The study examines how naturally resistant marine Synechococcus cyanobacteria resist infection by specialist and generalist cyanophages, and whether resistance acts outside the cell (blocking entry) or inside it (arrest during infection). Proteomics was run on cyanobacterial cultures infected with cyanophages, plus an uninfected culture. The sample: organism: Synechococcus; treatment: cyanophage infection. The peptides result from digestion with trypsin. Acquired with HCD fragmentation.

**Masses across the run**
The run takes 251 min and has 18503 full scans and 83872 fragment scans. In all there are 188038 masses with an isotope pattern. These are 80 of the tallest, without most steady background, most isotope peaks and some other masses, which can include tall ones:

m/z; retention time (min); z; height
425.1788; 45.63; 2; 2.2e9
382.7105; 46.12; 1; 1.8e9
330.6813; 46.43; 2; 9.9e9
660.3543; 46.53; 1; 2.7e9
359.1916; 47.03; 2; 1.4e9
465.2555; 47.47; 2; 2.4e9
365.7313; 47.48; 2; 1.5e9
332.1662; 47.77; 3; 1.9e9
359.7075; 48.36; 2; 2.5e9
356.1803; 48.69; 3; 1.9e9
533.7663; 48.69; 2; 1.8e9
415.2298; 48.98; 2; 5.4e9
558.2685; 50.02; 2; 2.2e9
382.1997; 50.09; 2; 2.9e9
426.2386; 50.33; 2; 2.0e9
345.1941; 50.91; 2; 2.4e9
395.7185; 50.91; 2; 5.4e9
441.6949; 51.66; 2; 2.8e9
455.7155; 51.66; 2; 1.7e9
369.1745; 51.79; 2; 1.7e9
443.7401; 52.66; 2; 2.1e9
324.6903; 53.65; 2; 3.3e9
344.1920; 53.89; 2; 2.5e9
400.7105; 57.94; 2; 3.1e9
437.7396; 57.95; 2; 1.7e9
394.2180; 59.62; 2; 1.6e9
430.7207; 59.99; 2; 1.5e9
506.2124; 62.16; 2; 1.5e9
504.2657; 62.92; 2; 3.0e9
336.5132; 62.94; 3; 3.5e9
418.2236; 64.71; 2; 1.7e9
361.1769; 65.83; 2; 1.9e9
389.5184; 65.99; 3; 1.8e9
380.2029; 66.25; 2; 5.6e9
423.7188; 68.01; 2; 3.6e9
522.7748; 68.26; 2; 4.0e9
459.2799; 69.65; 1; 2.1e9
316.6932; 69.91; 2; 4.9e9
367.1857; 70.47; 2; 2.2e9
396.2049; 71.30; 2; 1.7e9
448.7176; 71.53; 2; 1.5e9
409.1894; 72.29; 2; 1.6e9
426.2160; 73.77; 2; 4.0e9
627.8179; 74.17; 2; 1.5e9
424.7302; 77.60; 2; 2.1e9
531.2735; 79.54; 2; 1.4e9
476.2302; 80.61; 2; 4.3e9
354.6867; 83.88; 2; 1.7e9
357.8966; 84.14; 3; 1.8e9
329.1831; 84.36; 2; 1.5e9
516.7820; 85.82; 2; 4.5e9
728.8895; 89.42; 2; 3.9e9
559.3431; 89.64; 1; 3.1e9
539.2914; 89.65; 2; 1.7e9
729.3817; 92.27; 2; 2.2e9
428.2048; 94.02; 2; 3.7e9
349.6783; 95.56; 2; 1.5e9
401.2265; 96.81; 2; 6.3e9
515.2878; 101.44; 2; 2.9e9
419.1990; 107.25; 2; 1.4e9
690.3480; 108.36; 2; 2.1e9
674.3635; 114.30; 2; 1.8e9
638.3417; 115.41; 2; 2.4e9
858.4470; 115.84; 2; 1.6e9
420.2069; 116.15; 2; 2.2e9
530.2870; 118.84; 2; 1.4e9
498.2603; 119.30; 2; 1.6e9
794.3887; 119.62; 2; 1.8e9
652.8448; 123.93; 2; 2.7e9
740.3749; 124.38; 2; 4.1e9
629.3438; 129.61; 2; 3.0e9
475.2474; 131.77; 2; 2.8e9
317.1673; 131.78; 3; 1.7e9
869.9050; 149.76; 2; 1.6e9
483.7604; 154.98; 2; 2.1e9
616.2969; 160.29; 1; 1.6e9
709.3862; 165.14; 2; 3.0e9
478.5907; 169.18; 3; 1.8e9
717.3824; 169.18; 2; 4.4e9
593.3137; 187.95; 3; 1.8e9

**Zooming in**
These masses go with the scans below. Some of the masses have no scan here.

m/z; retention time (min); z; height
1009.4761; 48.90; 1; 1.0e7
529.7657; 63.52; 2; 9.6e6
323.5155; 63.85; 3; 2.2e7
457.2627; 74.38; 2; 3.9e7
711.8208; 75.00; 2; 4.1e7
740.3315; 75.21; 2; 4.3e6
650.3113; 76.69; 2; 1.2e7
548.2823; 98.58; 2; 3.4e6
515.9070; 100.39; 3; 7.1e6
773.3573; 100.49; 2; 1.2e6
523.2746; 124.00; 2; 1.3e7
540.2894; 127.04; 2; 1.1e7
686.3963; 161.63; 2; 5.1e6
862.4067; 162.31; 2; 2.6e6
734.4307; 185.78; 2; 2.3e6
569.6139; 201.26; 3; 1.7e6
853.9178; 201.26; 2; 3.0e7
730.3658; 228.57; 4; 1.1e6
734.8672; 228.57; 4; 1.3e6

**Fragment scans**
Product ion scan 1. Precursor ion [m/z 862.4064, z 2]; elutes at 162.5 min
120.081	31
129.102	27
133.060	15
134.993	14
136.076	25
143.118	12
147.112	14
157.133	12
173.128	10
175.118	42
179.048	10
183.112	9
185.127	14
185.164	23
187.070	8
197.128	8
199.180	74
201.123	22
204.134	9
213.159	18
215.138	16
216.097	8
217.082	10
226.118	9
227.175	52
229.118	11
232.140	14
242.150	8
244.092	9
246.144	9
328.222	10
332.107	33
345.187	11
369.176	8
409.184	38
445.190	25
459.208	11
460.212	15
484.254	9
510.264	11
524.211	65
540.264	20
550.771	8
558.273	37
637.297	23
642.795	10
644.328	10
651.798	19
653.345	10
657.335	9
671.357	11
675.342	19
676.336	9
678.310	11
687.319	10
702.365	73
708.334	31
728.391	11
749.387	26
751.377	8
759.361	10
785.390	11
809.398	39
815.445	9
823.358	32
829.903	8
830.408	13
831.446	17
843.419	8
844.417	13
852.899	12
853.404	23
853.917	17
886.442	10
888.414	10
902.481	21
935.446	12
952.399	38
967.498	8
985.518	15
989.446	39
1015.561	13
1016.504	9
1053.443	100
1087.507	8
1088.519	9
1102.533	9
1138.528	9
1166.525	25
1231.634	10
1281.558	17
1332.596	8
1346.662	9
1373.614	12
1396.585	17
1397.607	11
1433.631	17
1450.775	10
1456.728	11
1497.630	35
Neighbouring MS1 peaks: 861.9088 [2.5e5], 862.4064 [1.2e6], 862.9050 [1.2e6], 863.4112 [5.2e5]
Interpretation: LLTDDITEDALN[Deamidated]SM[Oxidation]R (confidence 99%)
What each peak is: y1 at 175.118 | y3 at 409.184 | y4 at 524.211 | y5 at 637.297 | y6 at 708.334 | y7 at 823.358 | y8 at 952.399 | y9 at 1053.443 | y10 at 1166.525 | y11 at 1281.558 | y12 at 1396.585 | y13 at 1497.630 | b2 at 227.175 | b3 at 328.222 | b5 at 558.273 | b6 at 671.357 | b10 at 1087.507 | y3-CH4SO at 345.187 | y4-CH4SO at 460.212 | y7-CH4SO at 759.361 | y9-CH4SO at 989.446 | y10-CH4SO at 1102.533 | y13-CH4SO at 1433.631 | b5-H2O at 540.264 | b6-H2O at 653.345 | a2 at 199.180 | prec-CH4SO++ at 830.408 | prec-H2O++ at 853.404 | int(TDD) at 332.107 | int(LTDD) at 445.190 | int(DITE) at 459.208 | b10 13C at 1088.519

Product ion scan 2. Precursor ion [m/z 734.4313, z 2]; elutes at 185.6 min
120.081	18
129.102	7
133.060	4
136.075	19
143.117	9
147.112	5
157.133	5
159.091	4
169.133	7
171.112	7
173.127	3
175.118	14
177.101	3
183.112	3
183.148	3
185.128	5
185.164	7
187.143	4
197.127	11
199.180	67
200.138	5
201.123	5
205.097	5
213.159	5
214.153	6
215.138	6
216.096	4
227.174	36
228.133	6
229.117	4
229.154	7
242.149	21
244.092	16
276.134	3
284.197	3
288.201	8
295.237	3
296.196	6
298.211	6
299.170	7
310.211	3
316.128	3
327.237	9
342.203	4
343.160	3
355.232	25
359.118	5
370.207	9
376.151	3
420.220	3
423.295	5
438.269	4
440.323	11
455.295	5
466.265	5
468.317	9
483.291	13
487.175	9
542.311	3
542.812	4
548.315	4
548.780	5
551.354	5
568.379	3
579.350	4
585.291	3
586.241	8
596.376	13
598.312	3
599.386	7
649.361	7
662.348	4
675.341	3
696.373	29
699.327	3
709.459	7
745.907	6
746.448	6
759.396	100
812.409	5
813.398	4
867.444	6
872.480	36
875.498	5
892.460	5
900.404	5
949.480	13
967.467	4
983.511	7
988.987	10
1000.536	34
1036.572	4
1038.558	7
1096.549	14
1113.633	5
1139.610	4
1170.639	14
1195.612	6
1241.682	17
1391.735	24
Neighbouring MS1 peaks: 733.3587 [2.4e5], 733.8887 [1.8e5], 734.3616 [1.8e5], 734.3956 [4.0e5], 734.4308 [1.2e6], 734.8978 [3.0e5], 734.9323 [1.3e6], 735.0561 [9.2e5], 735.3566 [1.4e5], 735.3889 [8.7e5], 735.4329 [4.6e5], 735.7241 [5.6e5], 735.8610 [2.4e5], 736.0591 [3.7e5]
Interpretation: LLAGLQLPTSGELR (confidence 99%)
What each peak is: y1 at 175.118 | y2 at 288.201 | y6 at 662.348 | y7 at 759.396 | y8 at 872.480 | y9 at 1000.536 | y10 at 1113.633 | y11 at 1170.639 | y12 at 1241.682 | b2 at 227.174 | b3 at 298.211 | b4 at 355.232 | b5 at 468.317 | b6 at 596.376 | b7 at 709.459 | y9-NH3 at 983.511 | y10-H2O++ at 548.315 | b6-NH3 at 579.350 | a2 at 199.180 | a4 at 327.237 | a5 at 440.323 | a6 at 568.379 | int(GL-CO) at 143.117 | int(LA-CO) at 157.133 | int(GL) at 171.112 | int(LA) at 185.128 | int(LQ-CO) at 214.153 | int(LQ) at 242.149 | int(GLQ) at 299.170 | int(PTSG) at 343.160 | int(AGLQ) at 370.207
Likely co-fragmented peptide: LIDQDQVPVVFGGWTSASRK [z=3] - y1 at 147.112 | b3 at 342.203 | y6 at 649.361 | b7 at 812.409 | y8 at 892.460 | y9 at 949.480 | y10 at 1096.549 | y11 at 1195.612 | y13 at 1391.735

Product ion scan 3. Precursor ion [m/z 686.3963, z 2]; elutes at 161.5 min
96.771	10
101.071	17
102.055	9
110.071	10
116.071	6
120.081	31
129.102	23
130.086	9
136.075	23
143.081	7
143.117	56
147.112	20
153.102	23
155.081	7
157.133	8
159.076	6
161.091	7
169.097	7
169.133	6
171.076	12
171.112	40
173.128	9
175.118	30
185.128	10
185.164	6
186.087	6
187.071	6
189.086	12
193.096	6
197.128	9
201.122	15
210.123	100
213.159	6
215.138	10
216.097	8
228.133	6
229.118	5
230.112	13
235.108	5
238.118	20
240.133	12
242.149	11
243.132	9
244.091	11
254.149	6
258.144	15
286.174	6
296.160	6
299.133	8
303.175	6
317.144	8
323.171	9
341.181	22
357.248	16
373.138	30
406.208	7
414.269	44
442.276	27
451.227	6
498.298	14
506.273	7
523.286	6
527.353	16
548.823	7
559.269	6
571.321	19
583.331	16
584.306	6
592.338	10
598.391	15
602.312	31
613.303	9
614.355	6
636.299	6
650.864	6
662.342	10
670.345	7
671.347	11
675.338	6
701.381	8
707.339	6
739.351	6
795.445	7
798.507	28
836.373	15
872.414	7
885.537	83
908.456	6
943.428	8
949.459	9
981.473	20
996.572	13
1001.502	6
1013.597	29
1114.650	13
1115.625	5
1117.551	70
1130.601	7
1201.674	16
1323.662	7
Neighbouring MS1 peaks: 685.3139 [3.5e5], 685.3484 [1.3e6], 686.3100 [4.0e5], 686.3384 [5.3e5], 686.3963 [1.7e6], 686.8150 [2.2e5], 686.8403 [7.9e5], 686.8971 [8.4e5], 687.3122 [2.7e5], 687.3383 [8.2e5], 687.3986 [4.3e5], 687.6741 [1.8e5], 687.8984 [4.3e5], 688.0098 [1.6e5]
Interpretation: GLSTQSISALGPLK (confidence 99%)
What each peak is: y1 at 147.112 | y3 at 357.248 | y4 at 414.269 | y5 at 527.353 | y6 at 598.391 | y8 at 798.507 | y9 at 885.537 | y10 at 1013.597 | y11 at 1114.650 | y12 at 1201.674 | b2 at 171.112 | b3 at 258.144 | y1-H2O at 129.102 | y1-NH3 at 130.086 | y10-NH3 at 996.572 | y10-H2O++ at 498.298 | y11-H2O++ at 548.823 | y12-H2O++ at 592.338 | b2-H2O at 153.102 | b3-H2O at 240.133 | b4-H2O at 341.181 | b7-NH3 at 670.345 | a2 at 143.117 | int(ALG) at 242.149 | int(STQ-H2O) at 299.133 | int(STQ) at 317.144 | Imm-Q at 101.071

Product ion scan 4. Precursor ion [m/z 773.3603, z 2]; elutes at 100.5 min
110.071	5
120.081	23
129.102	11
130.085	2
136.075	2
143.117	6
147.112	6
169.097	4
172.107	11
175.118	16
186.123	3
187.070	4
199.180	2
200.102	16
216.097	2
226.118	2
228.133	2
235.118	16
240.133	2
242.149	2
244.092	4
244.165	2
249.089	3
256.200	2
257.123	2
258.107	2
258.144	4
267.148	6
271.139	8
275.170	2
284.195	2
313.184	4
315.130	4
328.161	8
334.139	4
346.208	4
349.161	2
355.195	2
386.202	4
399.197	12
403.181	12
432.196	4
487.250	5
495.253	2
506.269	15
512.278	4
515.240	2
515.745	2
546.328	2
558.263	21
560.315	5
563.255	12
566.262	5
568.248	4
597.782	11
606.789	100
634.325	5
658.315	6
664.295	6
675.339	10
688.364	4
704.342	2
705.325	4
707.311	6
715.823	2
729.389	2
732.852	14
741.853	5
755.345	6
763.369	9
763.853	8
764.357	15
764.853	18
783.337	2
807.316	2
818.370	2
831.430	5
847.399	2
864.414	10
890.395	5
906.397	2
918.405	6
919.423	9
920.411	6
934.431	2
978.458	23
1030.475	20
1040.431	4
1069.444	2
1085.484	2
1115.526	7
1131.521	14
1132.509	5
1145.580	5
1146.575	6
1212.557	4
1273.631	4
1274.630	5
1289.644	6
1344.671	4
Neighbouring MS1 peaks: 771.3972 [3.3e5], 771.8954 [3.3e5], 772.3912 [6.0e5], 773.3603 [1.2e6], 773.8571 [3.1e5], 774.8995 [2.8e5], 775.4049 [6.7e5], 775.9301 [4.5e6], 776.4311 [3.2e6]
Interpretation: FADPHNTEQPFSR (confidence 99%)
What each peak is: y1 at 175.118 | y4 at 506.269 | y5 at 634.325 | y6 at 763.369 | y7 at 864.414 | y8 at 978.458 | y9 at 1115.526 | y9++ at 558.263 | y10 at 1212.557 | y10++ at 606.789 | y11++ at 664.295 | b3 at 334.139 | b5 at 568.248 | b7 at 783.337 | b9 at 1040.431 | y7-NH3 at 847.399 | y10-H2O++ at 597.782 | a7 at 755.345 | prec-H2O++ at 764.357 | int(AD) at 187.070 | int(NT) at 216.097 | int(QP) at 226.118 | int(PH) at 235.118 | int(EQ) at 258.107 | int(PHN) at 349.161 | int(PHNTEQ) at 707.311 | Imm-H at 110.071 | Imm-F at 120.081 | prec-H2O++ 13C at 764.853

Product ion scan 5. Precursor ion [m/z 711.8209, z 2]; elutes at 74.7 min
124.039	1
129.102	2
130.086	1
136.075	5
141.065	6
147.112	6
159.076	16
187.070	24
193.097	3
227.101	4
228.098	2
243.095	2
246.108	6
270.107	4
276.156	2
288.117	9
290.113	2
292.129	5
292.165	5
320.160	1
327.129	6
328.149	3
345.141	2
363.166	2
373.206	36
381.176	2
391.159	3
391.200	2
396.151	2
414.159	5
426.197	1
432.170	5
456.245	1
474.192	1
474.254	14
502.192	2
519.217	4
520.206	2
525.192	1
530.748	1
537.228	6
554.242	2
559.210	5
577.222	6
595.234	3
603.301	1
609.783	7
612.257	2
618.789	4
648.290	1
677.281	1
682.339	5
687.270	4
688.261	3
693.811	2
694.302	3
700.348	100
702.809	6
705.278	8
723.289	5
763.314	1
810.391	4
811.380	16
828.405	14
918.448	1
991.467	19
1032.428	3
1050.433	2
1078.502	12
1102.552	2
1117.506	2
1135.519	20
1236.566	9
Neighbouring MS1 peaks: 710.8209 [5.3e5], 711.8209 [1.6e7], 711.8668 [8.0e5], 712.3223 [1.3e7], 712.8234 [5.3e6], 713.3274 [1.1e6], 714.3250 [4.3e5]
Interpretation: GETGSYQPETPEK (confidence 99%)
What each peak is: y1 at 147.112 | y2 at 276.156 | y3 at 373.206 | y4 at 474.254 | y5 at 603.301 | y6 at 700.348 | y7 at 828.405 | y8 at 991.467 | y9 at 1078.502 | y10 at 1135.519 | y11 at 1236.566 | y11++ at 618.789 | b2 at 187.070 | b3 at 288.117 | b4 at 345.141 | b5 at 432.170 | b6 at 595.234 | b7 at 723.289 | b10 at 1050.433 | y1-H2O at 129.102 | y1-NH3 at 130.086 | y4-H2O at 456.245 | y6-H2O at 682.339 | y7-H2O at 810.391 | y7-NH3 at 811.380 | y9-H2O++ at 530.748 | y10-H2O at 1117.506 | y11-H2O++ at 609.783 | b3-H2O at 270.107 | b4-H2O at 327.129 | b5-H2O at 414.159 | b6-H2O at 577.222 | b7-H2O at 705.278 | b10-H2O at 1032.428 | a2 at 159.076 | prec-H2O++ at 702.809 | int(PE) at 227.101 | int(TGS-H2O) at 228.098 | int(TGS) at 246.108 | int(YQ) at 292.129 | int(PET) at 328.149 | int(PETPE) at 554.242 | Imm-Y at 136.075

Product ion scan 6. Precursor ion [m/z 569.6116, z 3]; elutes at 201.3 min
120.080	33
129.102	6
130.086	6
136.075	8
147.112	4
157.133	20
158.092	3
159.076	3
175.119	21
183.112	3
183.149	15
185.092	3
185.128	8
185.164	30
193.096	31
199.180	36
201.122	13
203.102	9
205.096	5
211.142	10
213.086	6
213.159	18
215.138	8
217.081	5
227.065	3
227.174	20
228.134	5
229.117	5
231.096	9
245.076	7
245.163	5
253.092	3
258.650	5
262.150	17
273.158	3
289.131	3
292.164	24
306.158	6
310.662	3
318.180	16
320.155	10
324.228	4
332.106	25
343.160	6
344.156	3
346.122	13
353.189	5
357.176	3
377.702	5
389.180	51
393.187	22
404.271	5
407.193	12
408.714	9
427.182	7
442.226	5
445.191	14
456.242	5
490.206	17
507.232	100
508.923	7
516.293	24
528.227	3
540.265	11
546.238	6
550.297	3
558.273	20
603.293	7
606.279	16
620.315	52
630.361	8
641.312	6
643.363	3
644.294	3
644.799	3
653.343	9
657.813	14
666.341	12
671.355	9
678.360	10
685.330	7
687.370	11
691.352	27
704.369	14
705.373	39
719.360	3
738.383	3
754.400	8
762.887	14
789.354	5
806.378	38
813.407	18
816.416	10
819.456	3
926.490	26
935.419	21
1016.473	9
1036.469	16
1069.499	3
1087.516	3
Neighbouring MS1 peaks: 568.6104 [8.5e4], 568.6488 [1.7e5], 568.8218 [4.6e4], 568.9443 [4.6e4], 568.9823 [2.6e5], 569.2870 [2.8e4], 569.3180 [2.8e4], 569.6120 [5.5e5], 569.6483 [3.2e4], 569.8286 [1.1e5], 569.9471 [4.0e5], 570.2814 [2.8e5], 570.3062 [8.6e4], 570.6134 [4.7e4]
Against scan 1, the neutral mass is about 16.99 Da lighter. Shared peaks include that scan's b2, b5, b6, b10 and y1. Moved by the same mass: scan 1's y4 to 507.232, y5 to 620.315, y6 to 691.352, y7 to 806.378, y8 to 935.419.
Interpretation: LLTDDITEDALNSMR (confidence 99%)
What each peak is: y1 at 175.119 | y2 at 306.158 | y3 at 393.187 | y4 at 507.232 | y5 at 620.315 | y5++ at 310.662 | y6 at 691.352 | y7 at 806.378 | y8 at 935.419 | y9 at 1036.469 | b2 at 227.174 | b5 at 558.273 | b6 at 671.355 | b9 at 1016.473 | b10 at 1087.516 | y1-NH3 at 158.092 | y2-NH3 at 289.131 | y4-NH3 at 490.206 | y5-NH3 at 603.293 | y7-NH3 at 789.354 | b5-H2O at 540.265 | b6-H2O at 653.343 | b7-H2O at 754.400 | b10-H2O at 1069.499 | a2 at 199.180 | a6 at 643.363 | int(TDD) at 332.106 | int(TED) at 346.122 | int(LTDD) at 445.191

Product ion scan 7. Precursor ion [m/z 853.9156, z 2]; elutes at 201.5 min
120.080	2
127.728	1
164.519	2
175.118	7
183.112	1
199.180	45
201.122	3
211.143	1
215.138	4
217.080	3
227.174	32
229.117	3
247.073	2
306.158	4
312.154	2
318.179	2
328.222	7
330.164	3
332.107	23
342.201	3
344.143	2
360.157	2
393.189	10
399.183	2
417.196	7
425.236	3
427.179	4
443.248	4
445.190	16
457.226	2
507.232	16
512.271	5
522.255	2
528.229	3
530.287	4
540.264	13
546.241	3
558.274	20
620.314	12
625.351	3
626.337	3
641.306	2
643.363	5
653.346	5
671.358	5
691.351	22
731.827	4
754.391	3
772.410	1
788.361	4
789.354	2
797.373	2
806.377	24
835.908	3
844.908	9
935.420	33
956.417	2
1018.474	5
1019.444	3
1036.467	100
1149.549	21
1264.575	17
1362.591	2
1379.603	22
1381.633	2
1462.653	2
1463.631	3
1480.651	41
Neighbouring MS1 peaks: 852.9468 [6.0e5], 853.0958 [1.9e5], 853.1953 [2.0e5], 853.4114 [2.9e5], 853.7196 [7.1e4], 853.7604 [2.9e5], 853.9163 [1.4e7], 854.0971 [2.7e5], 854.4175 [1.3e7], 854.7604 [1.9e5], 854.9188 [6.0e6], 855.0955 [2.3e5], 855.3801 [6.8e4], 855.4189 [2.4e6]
The same neutral mass as scan 6, at another charge and at about the same time. Recurring here: scan 6's y2, y3, y4, y5, y6, y7, y8 and y9.
Interpretation: LLTDDITEDALNSMR (confidence 99%)
What each peak is: y1 at 175.118 | y2 at 306.158 | y3 at 393.189 | y4 at 507.232 | y5 at 620.314 | y6 at 691.351 | y7 at 806.377 | y8 at 935.420 | y9 at 1036.467 | y10 at 1149.549 | y11 at 1264.575 | y12 at 1379.603 | y13 at 1480.651 | y14++ at 797.373 | b2 at 227.174 | b3 at 328.222 | b4 at 443.248 | b5 at 558.274 | b6 at 671.358 | b7 at 772.410 | y7-H2O at 788.361 | y7-NH3 at 789.354 | y9-NH3 at 1019.444 | y13-H2O at 1462.653 | y13-NH3 at 1463.631 | y13-H2O++ at 731.827 | b4-H2O at 425.236 | b5-H2O at 540.264 | b6-H2O at 653.346 | b7-H2O at 754.391 | a2 at 199.180 | a6 at 643.363 | prec-H2O++ at 844.908 | int(DI-CO) at 201.122 | int(LT) at 215.138 | int(TD) at 217.080 | int(DI) at 229.117 | int(LTD-H2O) at 312.154 | int(LTD) at 330.164 | int(TDD) at 332.107 | int(DDI) at 344.143 | int(LTDD) at 445.190

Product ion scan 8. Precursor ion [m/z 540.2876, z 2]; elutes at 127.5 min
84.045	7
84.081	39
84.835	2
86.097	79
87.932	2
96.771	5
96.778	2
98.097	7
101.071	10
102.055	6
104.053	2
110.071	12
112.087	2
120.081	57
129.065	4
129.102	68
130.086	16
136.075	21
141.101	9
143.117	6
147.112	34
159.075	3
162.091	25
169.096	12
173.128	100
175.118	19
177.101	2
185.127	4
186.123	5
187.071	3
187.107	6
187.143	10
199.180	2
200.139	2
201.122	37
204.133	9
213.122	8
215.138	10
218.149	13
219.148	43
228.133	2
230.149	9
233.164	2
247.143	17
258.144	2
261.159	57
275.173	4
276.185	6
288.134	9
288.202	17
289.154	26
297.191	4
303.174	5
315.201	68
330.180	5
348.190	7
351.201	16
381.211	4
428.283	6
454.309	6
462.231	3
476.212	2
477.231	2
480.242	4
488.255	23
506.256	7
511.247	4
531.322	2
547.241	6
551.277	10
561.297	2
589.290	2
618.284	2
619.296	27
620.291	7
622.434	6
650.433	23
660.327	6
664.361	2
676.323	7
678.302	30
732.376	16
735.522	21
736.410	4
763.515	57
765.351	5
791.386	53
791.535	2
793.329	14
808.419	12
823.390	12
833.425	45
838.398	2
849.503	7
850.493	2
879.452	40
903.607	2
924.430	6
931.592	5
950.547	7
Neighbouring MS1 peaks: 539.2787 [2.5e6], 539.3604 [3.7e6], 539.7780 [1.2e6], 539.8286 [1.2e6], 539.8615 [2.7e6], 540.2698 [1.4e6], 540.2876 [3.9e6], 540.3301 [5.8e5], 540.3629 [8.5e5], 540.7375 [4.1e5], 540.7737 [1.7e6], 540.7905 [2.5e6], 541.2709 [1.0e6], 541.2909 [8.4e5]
Interpretation: FVTLMGQGAR (confidence 99%)
What each peak is: y1 at 175.118 | y3 at 303.174 | y5 at 488.255 | y6 at 619.296 | y7 at 732.376 | y8 at 833.425 | b2 at 247.143 | b3 at 348.190 | b3-H2O at 330.180 | a2 at 219.148 | Imm-Q-NH3 at 84.045 | Imm-L/I at 86.097 | Imm-Q at 101.071 | Imm-M at 104.053 | Imm-R-NH3 at 112.087 | Imm-F at 120.081

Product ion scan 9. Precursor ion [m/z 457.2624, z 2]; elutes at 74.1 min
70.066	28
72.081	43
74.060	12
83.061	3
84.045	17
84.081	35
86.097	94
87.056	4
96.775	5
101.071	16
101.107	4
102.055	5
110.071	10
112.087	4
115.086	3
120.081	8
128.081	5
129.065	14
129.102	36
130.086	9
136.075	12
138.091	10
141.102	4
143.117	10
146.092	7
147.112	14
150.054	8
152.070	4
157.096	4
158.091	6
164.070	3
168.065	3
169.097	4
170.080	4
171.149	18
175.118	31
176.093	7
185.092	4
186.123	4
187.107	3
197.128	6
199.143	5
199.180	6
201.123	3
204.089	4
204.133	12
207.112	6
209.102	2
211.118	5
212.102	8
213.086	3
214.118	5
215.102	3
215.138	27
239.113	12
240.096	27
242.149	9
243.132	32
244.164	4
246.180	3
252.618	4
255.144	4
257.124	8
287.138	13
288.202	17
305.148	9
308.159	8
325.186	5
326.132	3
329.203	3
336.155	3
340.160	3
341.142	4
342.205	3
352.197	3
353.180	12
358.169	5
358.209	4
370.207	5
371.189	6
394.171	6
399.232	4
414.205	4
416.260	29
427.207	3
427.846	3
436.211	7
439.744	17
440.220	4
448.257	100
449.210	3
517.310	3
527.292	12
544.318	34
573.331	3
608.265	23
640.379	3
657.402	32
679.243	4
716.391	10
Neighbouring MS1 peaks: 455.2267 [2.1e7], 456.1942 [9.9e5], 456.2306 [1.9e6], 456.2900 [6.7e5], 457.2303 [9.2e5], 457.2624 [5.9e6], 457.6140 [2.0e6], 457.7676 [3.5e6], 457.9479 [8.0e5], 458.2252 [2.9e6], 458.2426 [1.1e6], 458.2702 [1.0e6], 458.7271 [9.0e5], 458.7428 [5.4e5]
Interpretation: QQLQQLR (confidence 98%)
What each peak is: y1 at 175.118 | y2 at 288.202 | y3 at 416.260 | y4 at 544.318 | y5 at 657.402 | y5++ at 329.203 | b2 at 257.124 | b3 at 370.207 | y1-NH3 at 158.091 | y3-NH3 at 399.232 | y4-NH3 at 527.292 | y5-NH3 at 640.379 | b2-H2O at 239.113 | b2-NH3 at 240.096 | b3-H2O at 352.197 | b3-NH3 at 353.180 | a1 at 101.071 | prec-H2O++ at 448.257 | Imm-Q-NH3 at 84.045 | Imm-L/I at 86.097 | Imm-R-NH3 at 112.087

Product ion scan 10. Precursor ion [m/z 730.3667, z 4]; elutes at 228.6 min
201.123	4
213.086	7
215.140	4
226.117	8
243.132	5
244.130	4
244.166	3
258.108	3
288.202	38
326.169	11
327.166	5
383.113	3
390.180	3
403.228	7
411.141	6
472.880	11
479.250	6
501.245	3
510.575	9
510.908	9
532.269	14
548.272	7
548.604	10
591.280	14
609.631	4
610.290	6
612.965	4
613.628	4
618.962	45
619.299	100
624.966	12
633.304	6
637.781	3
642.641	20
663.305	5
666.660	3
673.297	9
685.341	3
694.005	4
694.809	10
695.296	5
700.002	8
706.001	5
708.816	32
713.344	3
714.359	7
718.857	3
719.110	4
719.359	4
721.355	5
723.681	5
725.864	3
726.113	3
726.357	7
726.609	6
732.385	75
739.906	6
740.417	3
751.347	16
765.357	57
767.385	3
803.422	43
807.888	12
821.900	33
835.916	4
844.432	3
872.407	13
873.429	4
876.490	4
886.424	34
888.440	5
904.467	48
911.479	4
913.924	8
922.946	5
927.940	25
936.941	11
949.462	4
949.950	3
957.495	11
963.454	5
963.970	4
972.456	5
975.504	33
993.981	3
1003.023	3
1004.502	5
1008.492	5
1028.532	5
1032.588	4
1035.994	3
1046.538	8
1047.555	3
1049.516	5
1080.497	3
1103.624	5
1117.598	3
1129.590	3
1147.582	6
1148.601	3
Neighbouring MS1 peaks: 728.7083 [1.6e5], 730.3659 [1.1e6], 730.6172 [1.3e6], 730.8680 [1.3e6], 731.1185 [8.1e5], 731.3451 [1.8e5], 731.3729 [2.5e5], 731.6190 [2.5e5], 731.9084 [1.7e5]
Interpretation: M[Oxidation]GS[Dehydrated]HPSLATAEHGAALLETAATALSEDLR (confidence 35%); M[Oxidation]GSHPS[Dehydrated]LATAEHGAALLETAATALSEDLR (confidence 20%); M[Oxidation]GSHPSLATAE[Dehydrated]HGAALLETAATALSEDLR (confidence 15%); M[Oxidation]GSHPSLAT[Dehydrated]AEHGAALLETAATALSEDLR (confidence 10%); something else (confidence 20%)
Positional isomers that this scan does not fully resolve.
What each peak is under the best match: y2 at 288.202 | y3 at 403.228 | y4 at 532.269 | y5 at 619.299 | y6 at 732.385 | y7 at 803.422 | y8 at 904.467 | y9 at 975.504 | y10 at 1046.538 | y11 at 1147.582 | b4 at 411.141 | b8++ at 390.180 | b13++ at 637.781 | b14++ at 673.297 | b15++ at 708.816 | b15+++ at 472.880 | b16++ at 765.357 | b16+++ at 510.575 | b17++ at 821.900 | b17+++ at 548.272 | b18++ at 886.424 | b18+++ at 591.280 | b19++ at 936.941 | b19+++ at 624.966 | b20++ at 972.456 | b22+++ at 706.001 | b24+++ at 767.385 | y9-H2O at 957.495 | y9-H2O++ at 479.250 | y10-H2O at 1028.532 | y11-H2O at 1129.590 | y18-NH3++ at 911.479 | b19-H2O++ at 927.940 | b20-H2O++ at 963.454 | prec-CH4SO++++ at 714.359 | prec-H2O++++ at 725.864 | prec-NH3++++ at 726.113 | int(SL) at 201.123 | int(LE-CO) at 215.140 | int(ATA-H2O) at 226.117 | int(LE) at 243.132 | int(ATA) at 244.130 | b16+++ 13C at 510.908 | b17+++ 13C at 548.604 | prec-NH3++++ 13C at 726.357 | prec-NH3++++ 13C2 at 726.609

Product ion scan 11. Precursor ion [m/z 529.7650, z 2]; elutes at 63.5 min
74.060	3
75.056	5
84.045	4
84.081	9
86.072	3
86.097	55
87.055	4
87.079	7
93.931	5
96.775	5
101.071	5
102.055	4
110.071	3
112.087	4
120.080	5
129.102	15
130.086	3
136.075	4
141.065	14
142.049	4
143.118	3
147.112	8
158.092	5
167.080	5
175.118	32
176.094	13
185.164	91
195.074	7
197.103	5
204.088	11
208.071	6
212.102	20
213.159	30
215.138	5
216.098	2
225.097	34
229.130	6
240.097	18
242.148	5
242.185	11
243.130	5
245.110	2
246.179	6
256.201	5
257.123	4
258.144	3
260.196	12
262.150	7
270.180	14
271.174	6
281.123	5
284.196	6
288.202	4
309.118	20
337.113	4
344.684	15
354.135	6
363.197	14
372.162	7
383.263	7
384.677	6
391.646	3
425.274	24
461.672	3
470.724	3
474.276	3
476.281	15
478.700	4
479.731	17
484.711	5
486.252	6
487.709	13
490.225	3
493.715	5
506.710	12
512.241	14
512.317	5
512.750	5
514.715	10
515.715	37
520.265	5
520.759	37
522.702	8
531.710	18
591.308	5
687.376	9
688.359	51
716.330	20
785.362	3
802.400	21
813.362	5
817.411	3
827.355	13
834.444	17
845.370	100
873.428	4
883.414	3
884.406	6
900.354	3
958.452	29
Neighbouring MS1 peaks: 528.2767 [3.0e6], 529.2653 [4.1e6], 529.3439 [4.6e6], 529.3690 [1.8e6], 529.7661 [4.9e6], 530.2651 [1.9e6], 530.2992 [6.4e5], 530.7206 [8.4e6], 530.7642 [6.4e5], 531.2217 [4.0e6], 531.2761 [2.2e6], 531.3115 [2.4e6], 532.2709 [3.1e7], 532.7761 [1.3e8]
Interpretation: [Carbamidomethyl]-QANPDLTSR (confidence 65%); something else (confidence 35%)
What each peak is: y1 at 175.118 | y2 at 262.150 | y3 at 363.197 | y4 at 476.281 | y5 at 591.308 | y6 at 688.359 | y6++ at 344.684 | y7 at 802.400 | b2 at 257.123 | b8 at 884.406 | b2-NH3 at 240.097 | b3-NH3 at 354.135 | a1 at 158.092 | a2 at 229.130 | prec-H2O++ at 520.759 | Imm-T at 74.060 | Imm-Q-NH3 at 84.045 | Imm-L/I at 86.097 | Imm-N at 87.055 | Imm-Q at 101.071 | Imm-R-NH3 at 112.087

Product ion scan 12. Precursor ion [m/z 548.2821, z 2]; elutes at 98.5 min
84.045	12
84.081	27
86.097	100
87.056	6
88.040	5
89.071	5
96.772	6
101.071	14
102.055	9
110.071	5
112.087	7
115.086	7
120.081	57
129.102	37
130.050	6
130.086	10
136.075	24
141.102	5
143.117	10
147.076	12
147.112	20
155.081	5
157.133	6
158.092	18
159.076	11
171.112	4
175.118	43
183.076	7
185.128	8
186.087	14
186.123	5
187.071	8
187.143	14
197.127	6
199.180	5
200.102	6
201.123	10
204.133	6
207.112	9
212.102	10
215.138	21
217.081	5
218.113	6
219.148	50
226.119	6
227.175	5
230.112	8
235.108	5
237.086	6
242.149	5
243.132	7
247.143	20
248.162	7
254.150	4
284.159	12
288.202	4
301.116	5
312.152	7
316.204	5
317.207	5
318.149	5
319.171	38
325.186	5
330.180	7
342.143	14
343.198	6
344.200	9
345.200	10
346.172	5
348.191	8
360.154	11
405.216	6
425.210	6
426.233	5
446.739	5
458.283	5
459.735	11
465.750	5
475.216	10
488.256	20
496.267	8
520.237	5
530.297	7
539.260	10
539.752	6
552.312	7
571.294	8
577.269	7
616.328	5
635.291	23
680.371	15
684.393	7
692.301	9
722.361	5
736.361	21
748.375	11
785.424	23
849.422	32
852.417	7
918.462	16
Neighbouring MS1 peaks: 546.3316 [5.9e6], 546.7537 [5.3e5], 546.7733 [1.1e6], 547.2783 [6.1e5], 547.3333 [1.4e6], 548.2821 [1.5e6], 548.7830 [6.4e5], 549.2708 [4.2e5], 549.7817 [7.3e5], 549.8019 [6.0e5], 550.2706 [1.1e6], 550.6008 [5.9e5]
Compared with scan 8, this peptide measures about 15.99 Da heavier. Recurring here: that scan's b2, b3, y1 and y5. Shifted by that mass: scan 8's y6 to 635.291, y7 to 748.375, y8 to 849.422.
Interpretation: FVTLM[Oxidation]GQGAR (confidence 98%)
What each peak is: y1 at 175.118 | y5 at 488.256 | y6 at 635.291 | y6++ at 318.149 | y7 at 748.375 | y8 at 849.422 | y8++ at 425.210 | b2 at 247.143 | b3 at 348.191 | y1-NH3 at 158.092 | y6-CH4SO at 571.294 | y8-CH4SO at 785.424 | b3-H2O at 330.180 | a2 at 219.148 | Imm-Q-NH3 at 84.045 | Imm-L/I at 86.097 | Imm-Q at 101.071 | Imm-R-NH3 at 112.087 | Imm-F at 120.081

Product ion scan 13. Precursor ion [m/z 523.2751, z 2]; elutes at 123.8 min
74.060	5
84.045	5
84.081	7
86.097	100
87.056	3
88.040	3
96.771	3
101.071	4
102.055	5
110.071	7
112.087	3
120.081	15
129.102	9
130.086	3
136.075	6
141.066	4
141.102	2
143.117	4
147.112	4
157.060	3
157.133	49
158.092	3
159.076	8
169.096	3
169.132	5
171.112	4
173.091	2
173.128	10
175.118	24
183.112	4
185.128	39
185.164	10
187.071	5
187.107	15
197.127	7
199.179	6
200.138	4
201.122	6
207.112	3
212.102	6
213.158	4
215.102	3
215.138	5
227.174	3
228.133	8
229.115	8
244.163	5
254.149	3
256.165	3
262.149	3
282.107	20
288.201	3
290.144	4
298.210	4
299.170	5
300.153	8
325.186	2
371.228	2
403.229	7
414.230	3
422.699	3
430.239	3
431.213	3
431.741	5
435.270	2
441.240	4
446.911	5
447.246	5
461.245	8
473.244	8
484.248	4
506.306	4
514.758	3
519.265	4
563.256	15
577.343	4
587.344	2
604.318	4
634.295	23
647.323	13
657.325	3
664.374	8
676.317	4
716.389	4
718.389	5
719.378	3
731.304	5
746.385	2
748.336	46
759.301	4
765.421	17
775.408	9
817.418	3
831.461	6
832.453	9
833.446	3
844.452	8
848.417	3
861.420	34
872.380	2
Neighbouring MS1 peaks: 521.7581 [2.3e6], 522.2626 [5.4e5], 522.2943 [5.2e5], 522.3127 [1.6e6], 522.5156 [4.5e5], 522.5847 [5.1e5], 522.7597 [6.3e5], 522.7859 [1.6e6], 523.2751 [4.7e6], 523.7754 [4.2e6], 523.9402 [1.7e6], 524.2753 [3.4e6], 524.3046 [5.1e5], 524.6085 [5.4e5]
Interpretation: LDAVWGASAR (confidence 99%)
What each peak is: y1 at 175.118 | y5 at 461.245 | y6 at 647.323 | y7 at 746.385 | y8 at 817.418 | b2 at 229.115 | b3 at 300.153 | y1-NH3 at 158.092 | a2 at 201.122 | prec-NH3++ at 514.758 | Imm-L/I at 86.097 | Imm-D at 88.040 | Imm-R-NH3 at 112.087

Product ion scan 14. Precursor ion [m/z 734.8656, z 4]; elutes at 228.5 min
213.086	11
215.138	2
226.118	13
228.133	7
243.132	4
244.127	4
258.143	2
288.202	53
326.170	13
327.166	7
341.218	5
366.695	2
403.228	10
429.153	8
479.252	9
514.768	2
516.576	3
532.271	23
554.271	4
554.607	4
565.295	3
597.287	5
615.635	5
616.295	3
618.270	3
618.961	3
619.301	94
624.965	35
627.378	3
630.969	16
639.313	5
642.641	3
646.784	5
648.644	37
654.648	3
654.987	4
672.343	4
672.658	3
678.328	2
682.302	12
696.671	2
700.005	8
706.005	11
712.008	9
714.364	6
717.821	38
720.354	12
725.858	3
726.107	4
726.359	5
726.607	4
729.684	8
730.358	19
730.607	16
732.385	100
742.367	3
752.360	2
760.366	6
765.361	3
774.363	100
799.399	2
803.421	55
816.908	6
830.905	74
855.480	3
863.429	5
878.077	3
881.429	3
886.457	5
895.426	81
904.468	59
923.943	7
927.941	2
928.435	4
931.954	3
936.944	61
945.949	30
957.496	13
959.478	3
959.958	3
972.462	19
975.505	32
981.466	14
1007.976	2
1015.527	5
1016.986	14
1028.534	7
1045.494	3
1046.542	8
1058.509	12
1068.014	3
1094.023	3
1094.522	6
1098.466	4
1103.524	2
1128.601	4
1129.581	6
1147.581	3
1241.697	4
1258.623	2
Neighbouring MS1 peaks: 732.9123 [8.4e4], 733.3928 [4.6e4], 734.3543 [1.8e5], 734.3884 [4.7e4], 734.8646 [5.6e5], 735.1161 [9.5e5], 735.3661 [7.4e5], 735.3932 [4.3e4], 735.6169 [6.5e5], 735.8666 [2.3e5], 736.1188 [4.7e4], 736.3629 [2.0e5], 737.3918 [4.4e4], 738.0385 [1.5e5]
Interpretation: M[Oxidation]GSHPSLATAEHGAALLETAATALSEDLR (confidence 99%)
What each peak is: y2 at 288.202 | y3 at 403.228 | y4 at 532.271 | y5 at 619.301 | y6 at 732.385 | y6++ at 366.695 | y7 at 803.421 | y8 at 904.468 | y9 at 975.505 | y10 at 1046.542 | y11 at 1147.581 | b4 at 429.153 | b12++ at 618.270 | b13++ at 646.784 | b14++ at 682.302 | b15++ at 717.821 | b16++ at 774.363 | b16+++ at 516.576 | b17++ at 830.905 | b17+++ at 554.271 | b18++ at 895.426 | b18+++ at 597.287 | b19++ at 945.949 | b19+++ at 630.969 | b20++ at 981.466 | b20+++ at 654.648 | b21++ at 1016.986 | b21+++ at 678.328 | b22+++ at 712.008 | y8-H2O at 886.457 | y9-H2O at 957.496 | y9-H2O++ at 479.252 | y10-H2O at 1028.534 | y10-H2O++ at 514.768 | y11-H2O at 1129.581 | y11-H2O++ at 565.295 | y12-H2O at 1258.623 | b16-H2O++ at 765.361 | b19-H2O++ at 936.944 | b20-H2O++ at 972.462 | b21-H2O++ at 1007.976 | b22-H2O++ at 1058.509 | b23-H2O++ at 1094.023 | prec-H2O++++ at 730.358 | prec-NH3++++ at 730.607 | int(LE-CO) at 215.138 | int(ATA-H2O) at 226.118 | int(LE) at 243.132 | int(ATA) at 244.127 | b17+++ 13C at 554.607 | b20+++ 13C at 654.987 | b23-H2O++ 13C at 1094.522

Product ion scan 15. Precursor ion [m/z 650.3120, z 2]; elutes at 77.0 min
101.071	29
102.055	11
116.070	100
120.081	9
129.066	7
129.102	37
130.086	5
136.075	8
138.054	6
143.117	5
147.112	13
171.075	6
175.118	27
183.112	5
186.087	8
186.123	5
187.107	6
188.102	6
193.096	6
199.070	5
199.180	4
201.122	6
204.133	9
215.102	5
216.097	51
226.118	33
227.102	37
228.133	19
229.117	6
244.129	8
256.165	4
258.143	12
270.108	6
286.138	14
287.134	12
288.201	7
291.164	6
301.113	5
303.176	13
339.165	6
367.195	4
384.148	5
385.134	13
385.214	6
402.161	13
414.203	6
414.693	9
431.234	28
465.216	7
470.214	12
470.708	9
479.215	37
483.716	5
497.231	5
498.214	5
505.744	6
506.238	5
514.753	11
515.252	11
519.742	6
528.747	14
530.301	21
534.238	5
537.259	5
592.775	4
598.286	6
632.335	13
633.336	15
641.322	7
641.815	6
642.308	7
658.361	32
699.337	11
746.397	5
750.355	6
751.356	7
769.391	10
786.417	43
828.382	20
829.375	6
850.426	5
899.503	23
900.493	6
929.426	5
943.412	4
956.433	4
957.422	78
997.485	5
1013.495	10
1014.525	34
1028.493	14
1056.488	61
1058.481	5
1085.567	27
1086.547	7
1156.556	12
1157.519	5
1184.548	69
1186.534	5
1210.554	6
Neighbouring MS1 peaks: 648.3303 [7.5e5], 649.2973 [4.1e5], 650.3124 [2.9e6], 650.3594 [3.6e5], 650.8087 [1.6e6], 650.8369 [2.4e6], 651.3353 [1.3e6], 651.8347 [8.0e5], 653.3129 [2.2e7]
Interpretation: LDREGQEEVQP (confidence 99%)
What each peak is: y1 at 116.070 | y2 at 244.129 | y10 at 1186.534 | b2 at 229.117 | b3 at 385.214 | b6 at 699.337 | b7 at 828.382 | b7++ at 414.693 | b8 at 957.422 | b8++ at 479.215 | b9 at 1056.488 | b9++ at 528.747 | b10 at 1184.548 | b10++ at 592.775 | y2-H2O at 226.118 | y2-NH3 at 227.102 | b4-NH3 at 497.231 | b8-H2O++ at 470.214 | b8-NH3++ at 470.708 | b9-H2O++ at 519.742 | a2 at 201.122 | a8 at 929.426 | a9 at 1028.493 | a10 at 1156.556 | Imm-Q at 101.071 | Imm-E at 102.055

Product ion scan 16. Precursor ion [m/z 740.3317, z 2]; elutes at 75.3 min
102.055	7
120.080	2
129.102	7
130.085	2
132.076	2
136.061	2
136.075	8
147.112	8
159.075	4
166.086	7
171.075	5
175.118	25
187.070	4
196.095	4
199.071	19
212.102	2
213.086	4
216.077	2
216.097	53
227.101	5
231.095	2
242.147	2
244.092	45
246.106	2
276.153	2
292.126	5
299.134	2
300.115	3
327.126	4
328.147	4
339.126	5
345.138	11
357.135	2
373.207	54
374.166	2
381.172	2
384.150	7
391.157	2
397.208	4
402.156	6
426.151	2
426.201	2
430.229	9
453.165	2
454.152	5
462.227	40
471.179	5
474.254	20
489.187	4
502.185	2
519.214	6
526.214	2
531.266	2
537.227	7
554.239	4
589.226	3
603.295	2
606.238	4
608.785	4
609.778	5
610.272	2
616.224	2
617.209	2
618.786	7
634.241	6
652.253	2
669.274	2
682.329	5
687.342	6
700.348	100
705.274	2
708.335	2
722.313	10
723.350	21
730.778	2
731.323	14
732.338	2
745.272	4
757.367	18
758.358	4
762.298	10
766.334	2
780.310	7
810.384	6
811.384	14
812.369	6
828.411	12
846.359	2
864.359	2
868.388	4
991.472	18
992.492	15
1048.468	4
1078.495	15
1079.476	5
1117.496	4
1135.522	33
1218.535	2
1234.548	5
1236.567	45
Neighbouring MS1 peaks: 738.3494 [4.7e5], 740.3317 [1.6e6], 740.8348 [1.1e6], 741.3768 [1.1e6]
Compared with scan 5, this peptide measures about 57.02 Da heavier. Shared peaks include scan 5's y5, y6, y7, y8, y9, y10, y11 and y11++. Moved by the same mass: scan 5's b2 to 244.092, b3 to 345.138, b4 to 402.156, b5 to 489.187, b6 to 652.253.
Interpretation: [Carbamidomethyl]-GETGSYQPETPEK (confidence 55%); GE[Carbamidomethyl]TGSYQPETPEK (confidence 15%); something else (confidence 30%)
Positional isomers that this scan does not fully resolve.
What each peak is under the best match: y1 at 147.112 | y2 at 276.153 | y3 at 373.207 | y4 at 474.254 | y5 at 603.295 | y6 at 700.348 | y7 at 828.411 | y8 at 991.472 | y9 at 1078.495 | y10 at 1135.522 | y11 at 1236.567 | y11++ at 618.786 | b2 at 244.092 | b3 at 345.138 | b4 at 402.156 | b5 at 489.187 | b6 at 652.253 | b7 at 780.310 | y1-H2O at 129.102 | y1-NH3 at 130.085 | y6-H2O at 682.329 | y7-H2O at 810.384 | y7-NH3 at 811.384 | y10-H2O at 1117.496 | y11-H2O++ at 609.778 | y11-NH3++ at 610.272 | b3-H2O at 327.126 | b4-H2O at 384.150 | b5-H2O at 471.179 | b6-H2O at 634.241 | b7-H2O at 762.298 | a2 at 216.097 | a4 at 374.166 | prec-H2O++ at 731.323 | int(TG) at 159.075 | int(ET-H2O) at 213.086 | int(PE) at 227.101 | int(ET) at 231.095 | int(TGS) at 246.106 | int(YQ) at 292.126 | int(PET) at 328.147 | int(PETPE) at 554.239 | Imm-E at 102.055 | Imm-Y at 136.075

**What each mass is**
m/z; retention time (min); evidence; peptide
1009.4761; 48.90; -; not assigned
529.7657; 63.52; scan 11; [Carbamidomethyl]-QANPDLTSR (uncertain)
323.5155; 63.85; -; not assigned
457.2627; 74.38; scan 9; QQLQQLR
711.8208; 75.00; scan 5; GETGSYQPETPEK
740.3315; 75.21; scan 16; [Carbamidomethyl]-GETGSYQPETPEK (uncertain)
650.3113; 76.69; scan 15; LDREGQEEVQP
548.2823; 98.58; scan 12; FVTLM[Oxidation]GQGAR
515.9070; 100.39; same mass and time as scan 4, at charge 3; FADPHNTEQPFSR
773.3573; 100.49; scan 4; FADPHNTEQPFSR
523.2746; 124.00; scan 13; LDAVWGASAR
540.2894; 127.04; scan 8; FVTLMGQGAR
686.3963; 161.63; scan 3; GLSTQSISALGPLK
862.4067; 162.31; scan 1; LLTDDITEDALN[Deamidated]SM[Oxidation]R
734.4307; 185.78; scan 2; LLAGLQLPTSGELR
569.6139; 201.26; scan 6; LLTDDITEDALNSMR
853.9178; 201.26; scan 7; LLTDDITEDALNSMR
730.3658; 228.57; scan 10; M[Oxidation]GS[Dehydrated]HPSLATAEHGAALLETAATALSEDLR (site uncertain)
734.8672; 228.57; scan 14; M[Oxidation]GSHPSLATAEHGAALLETAATALSEDLR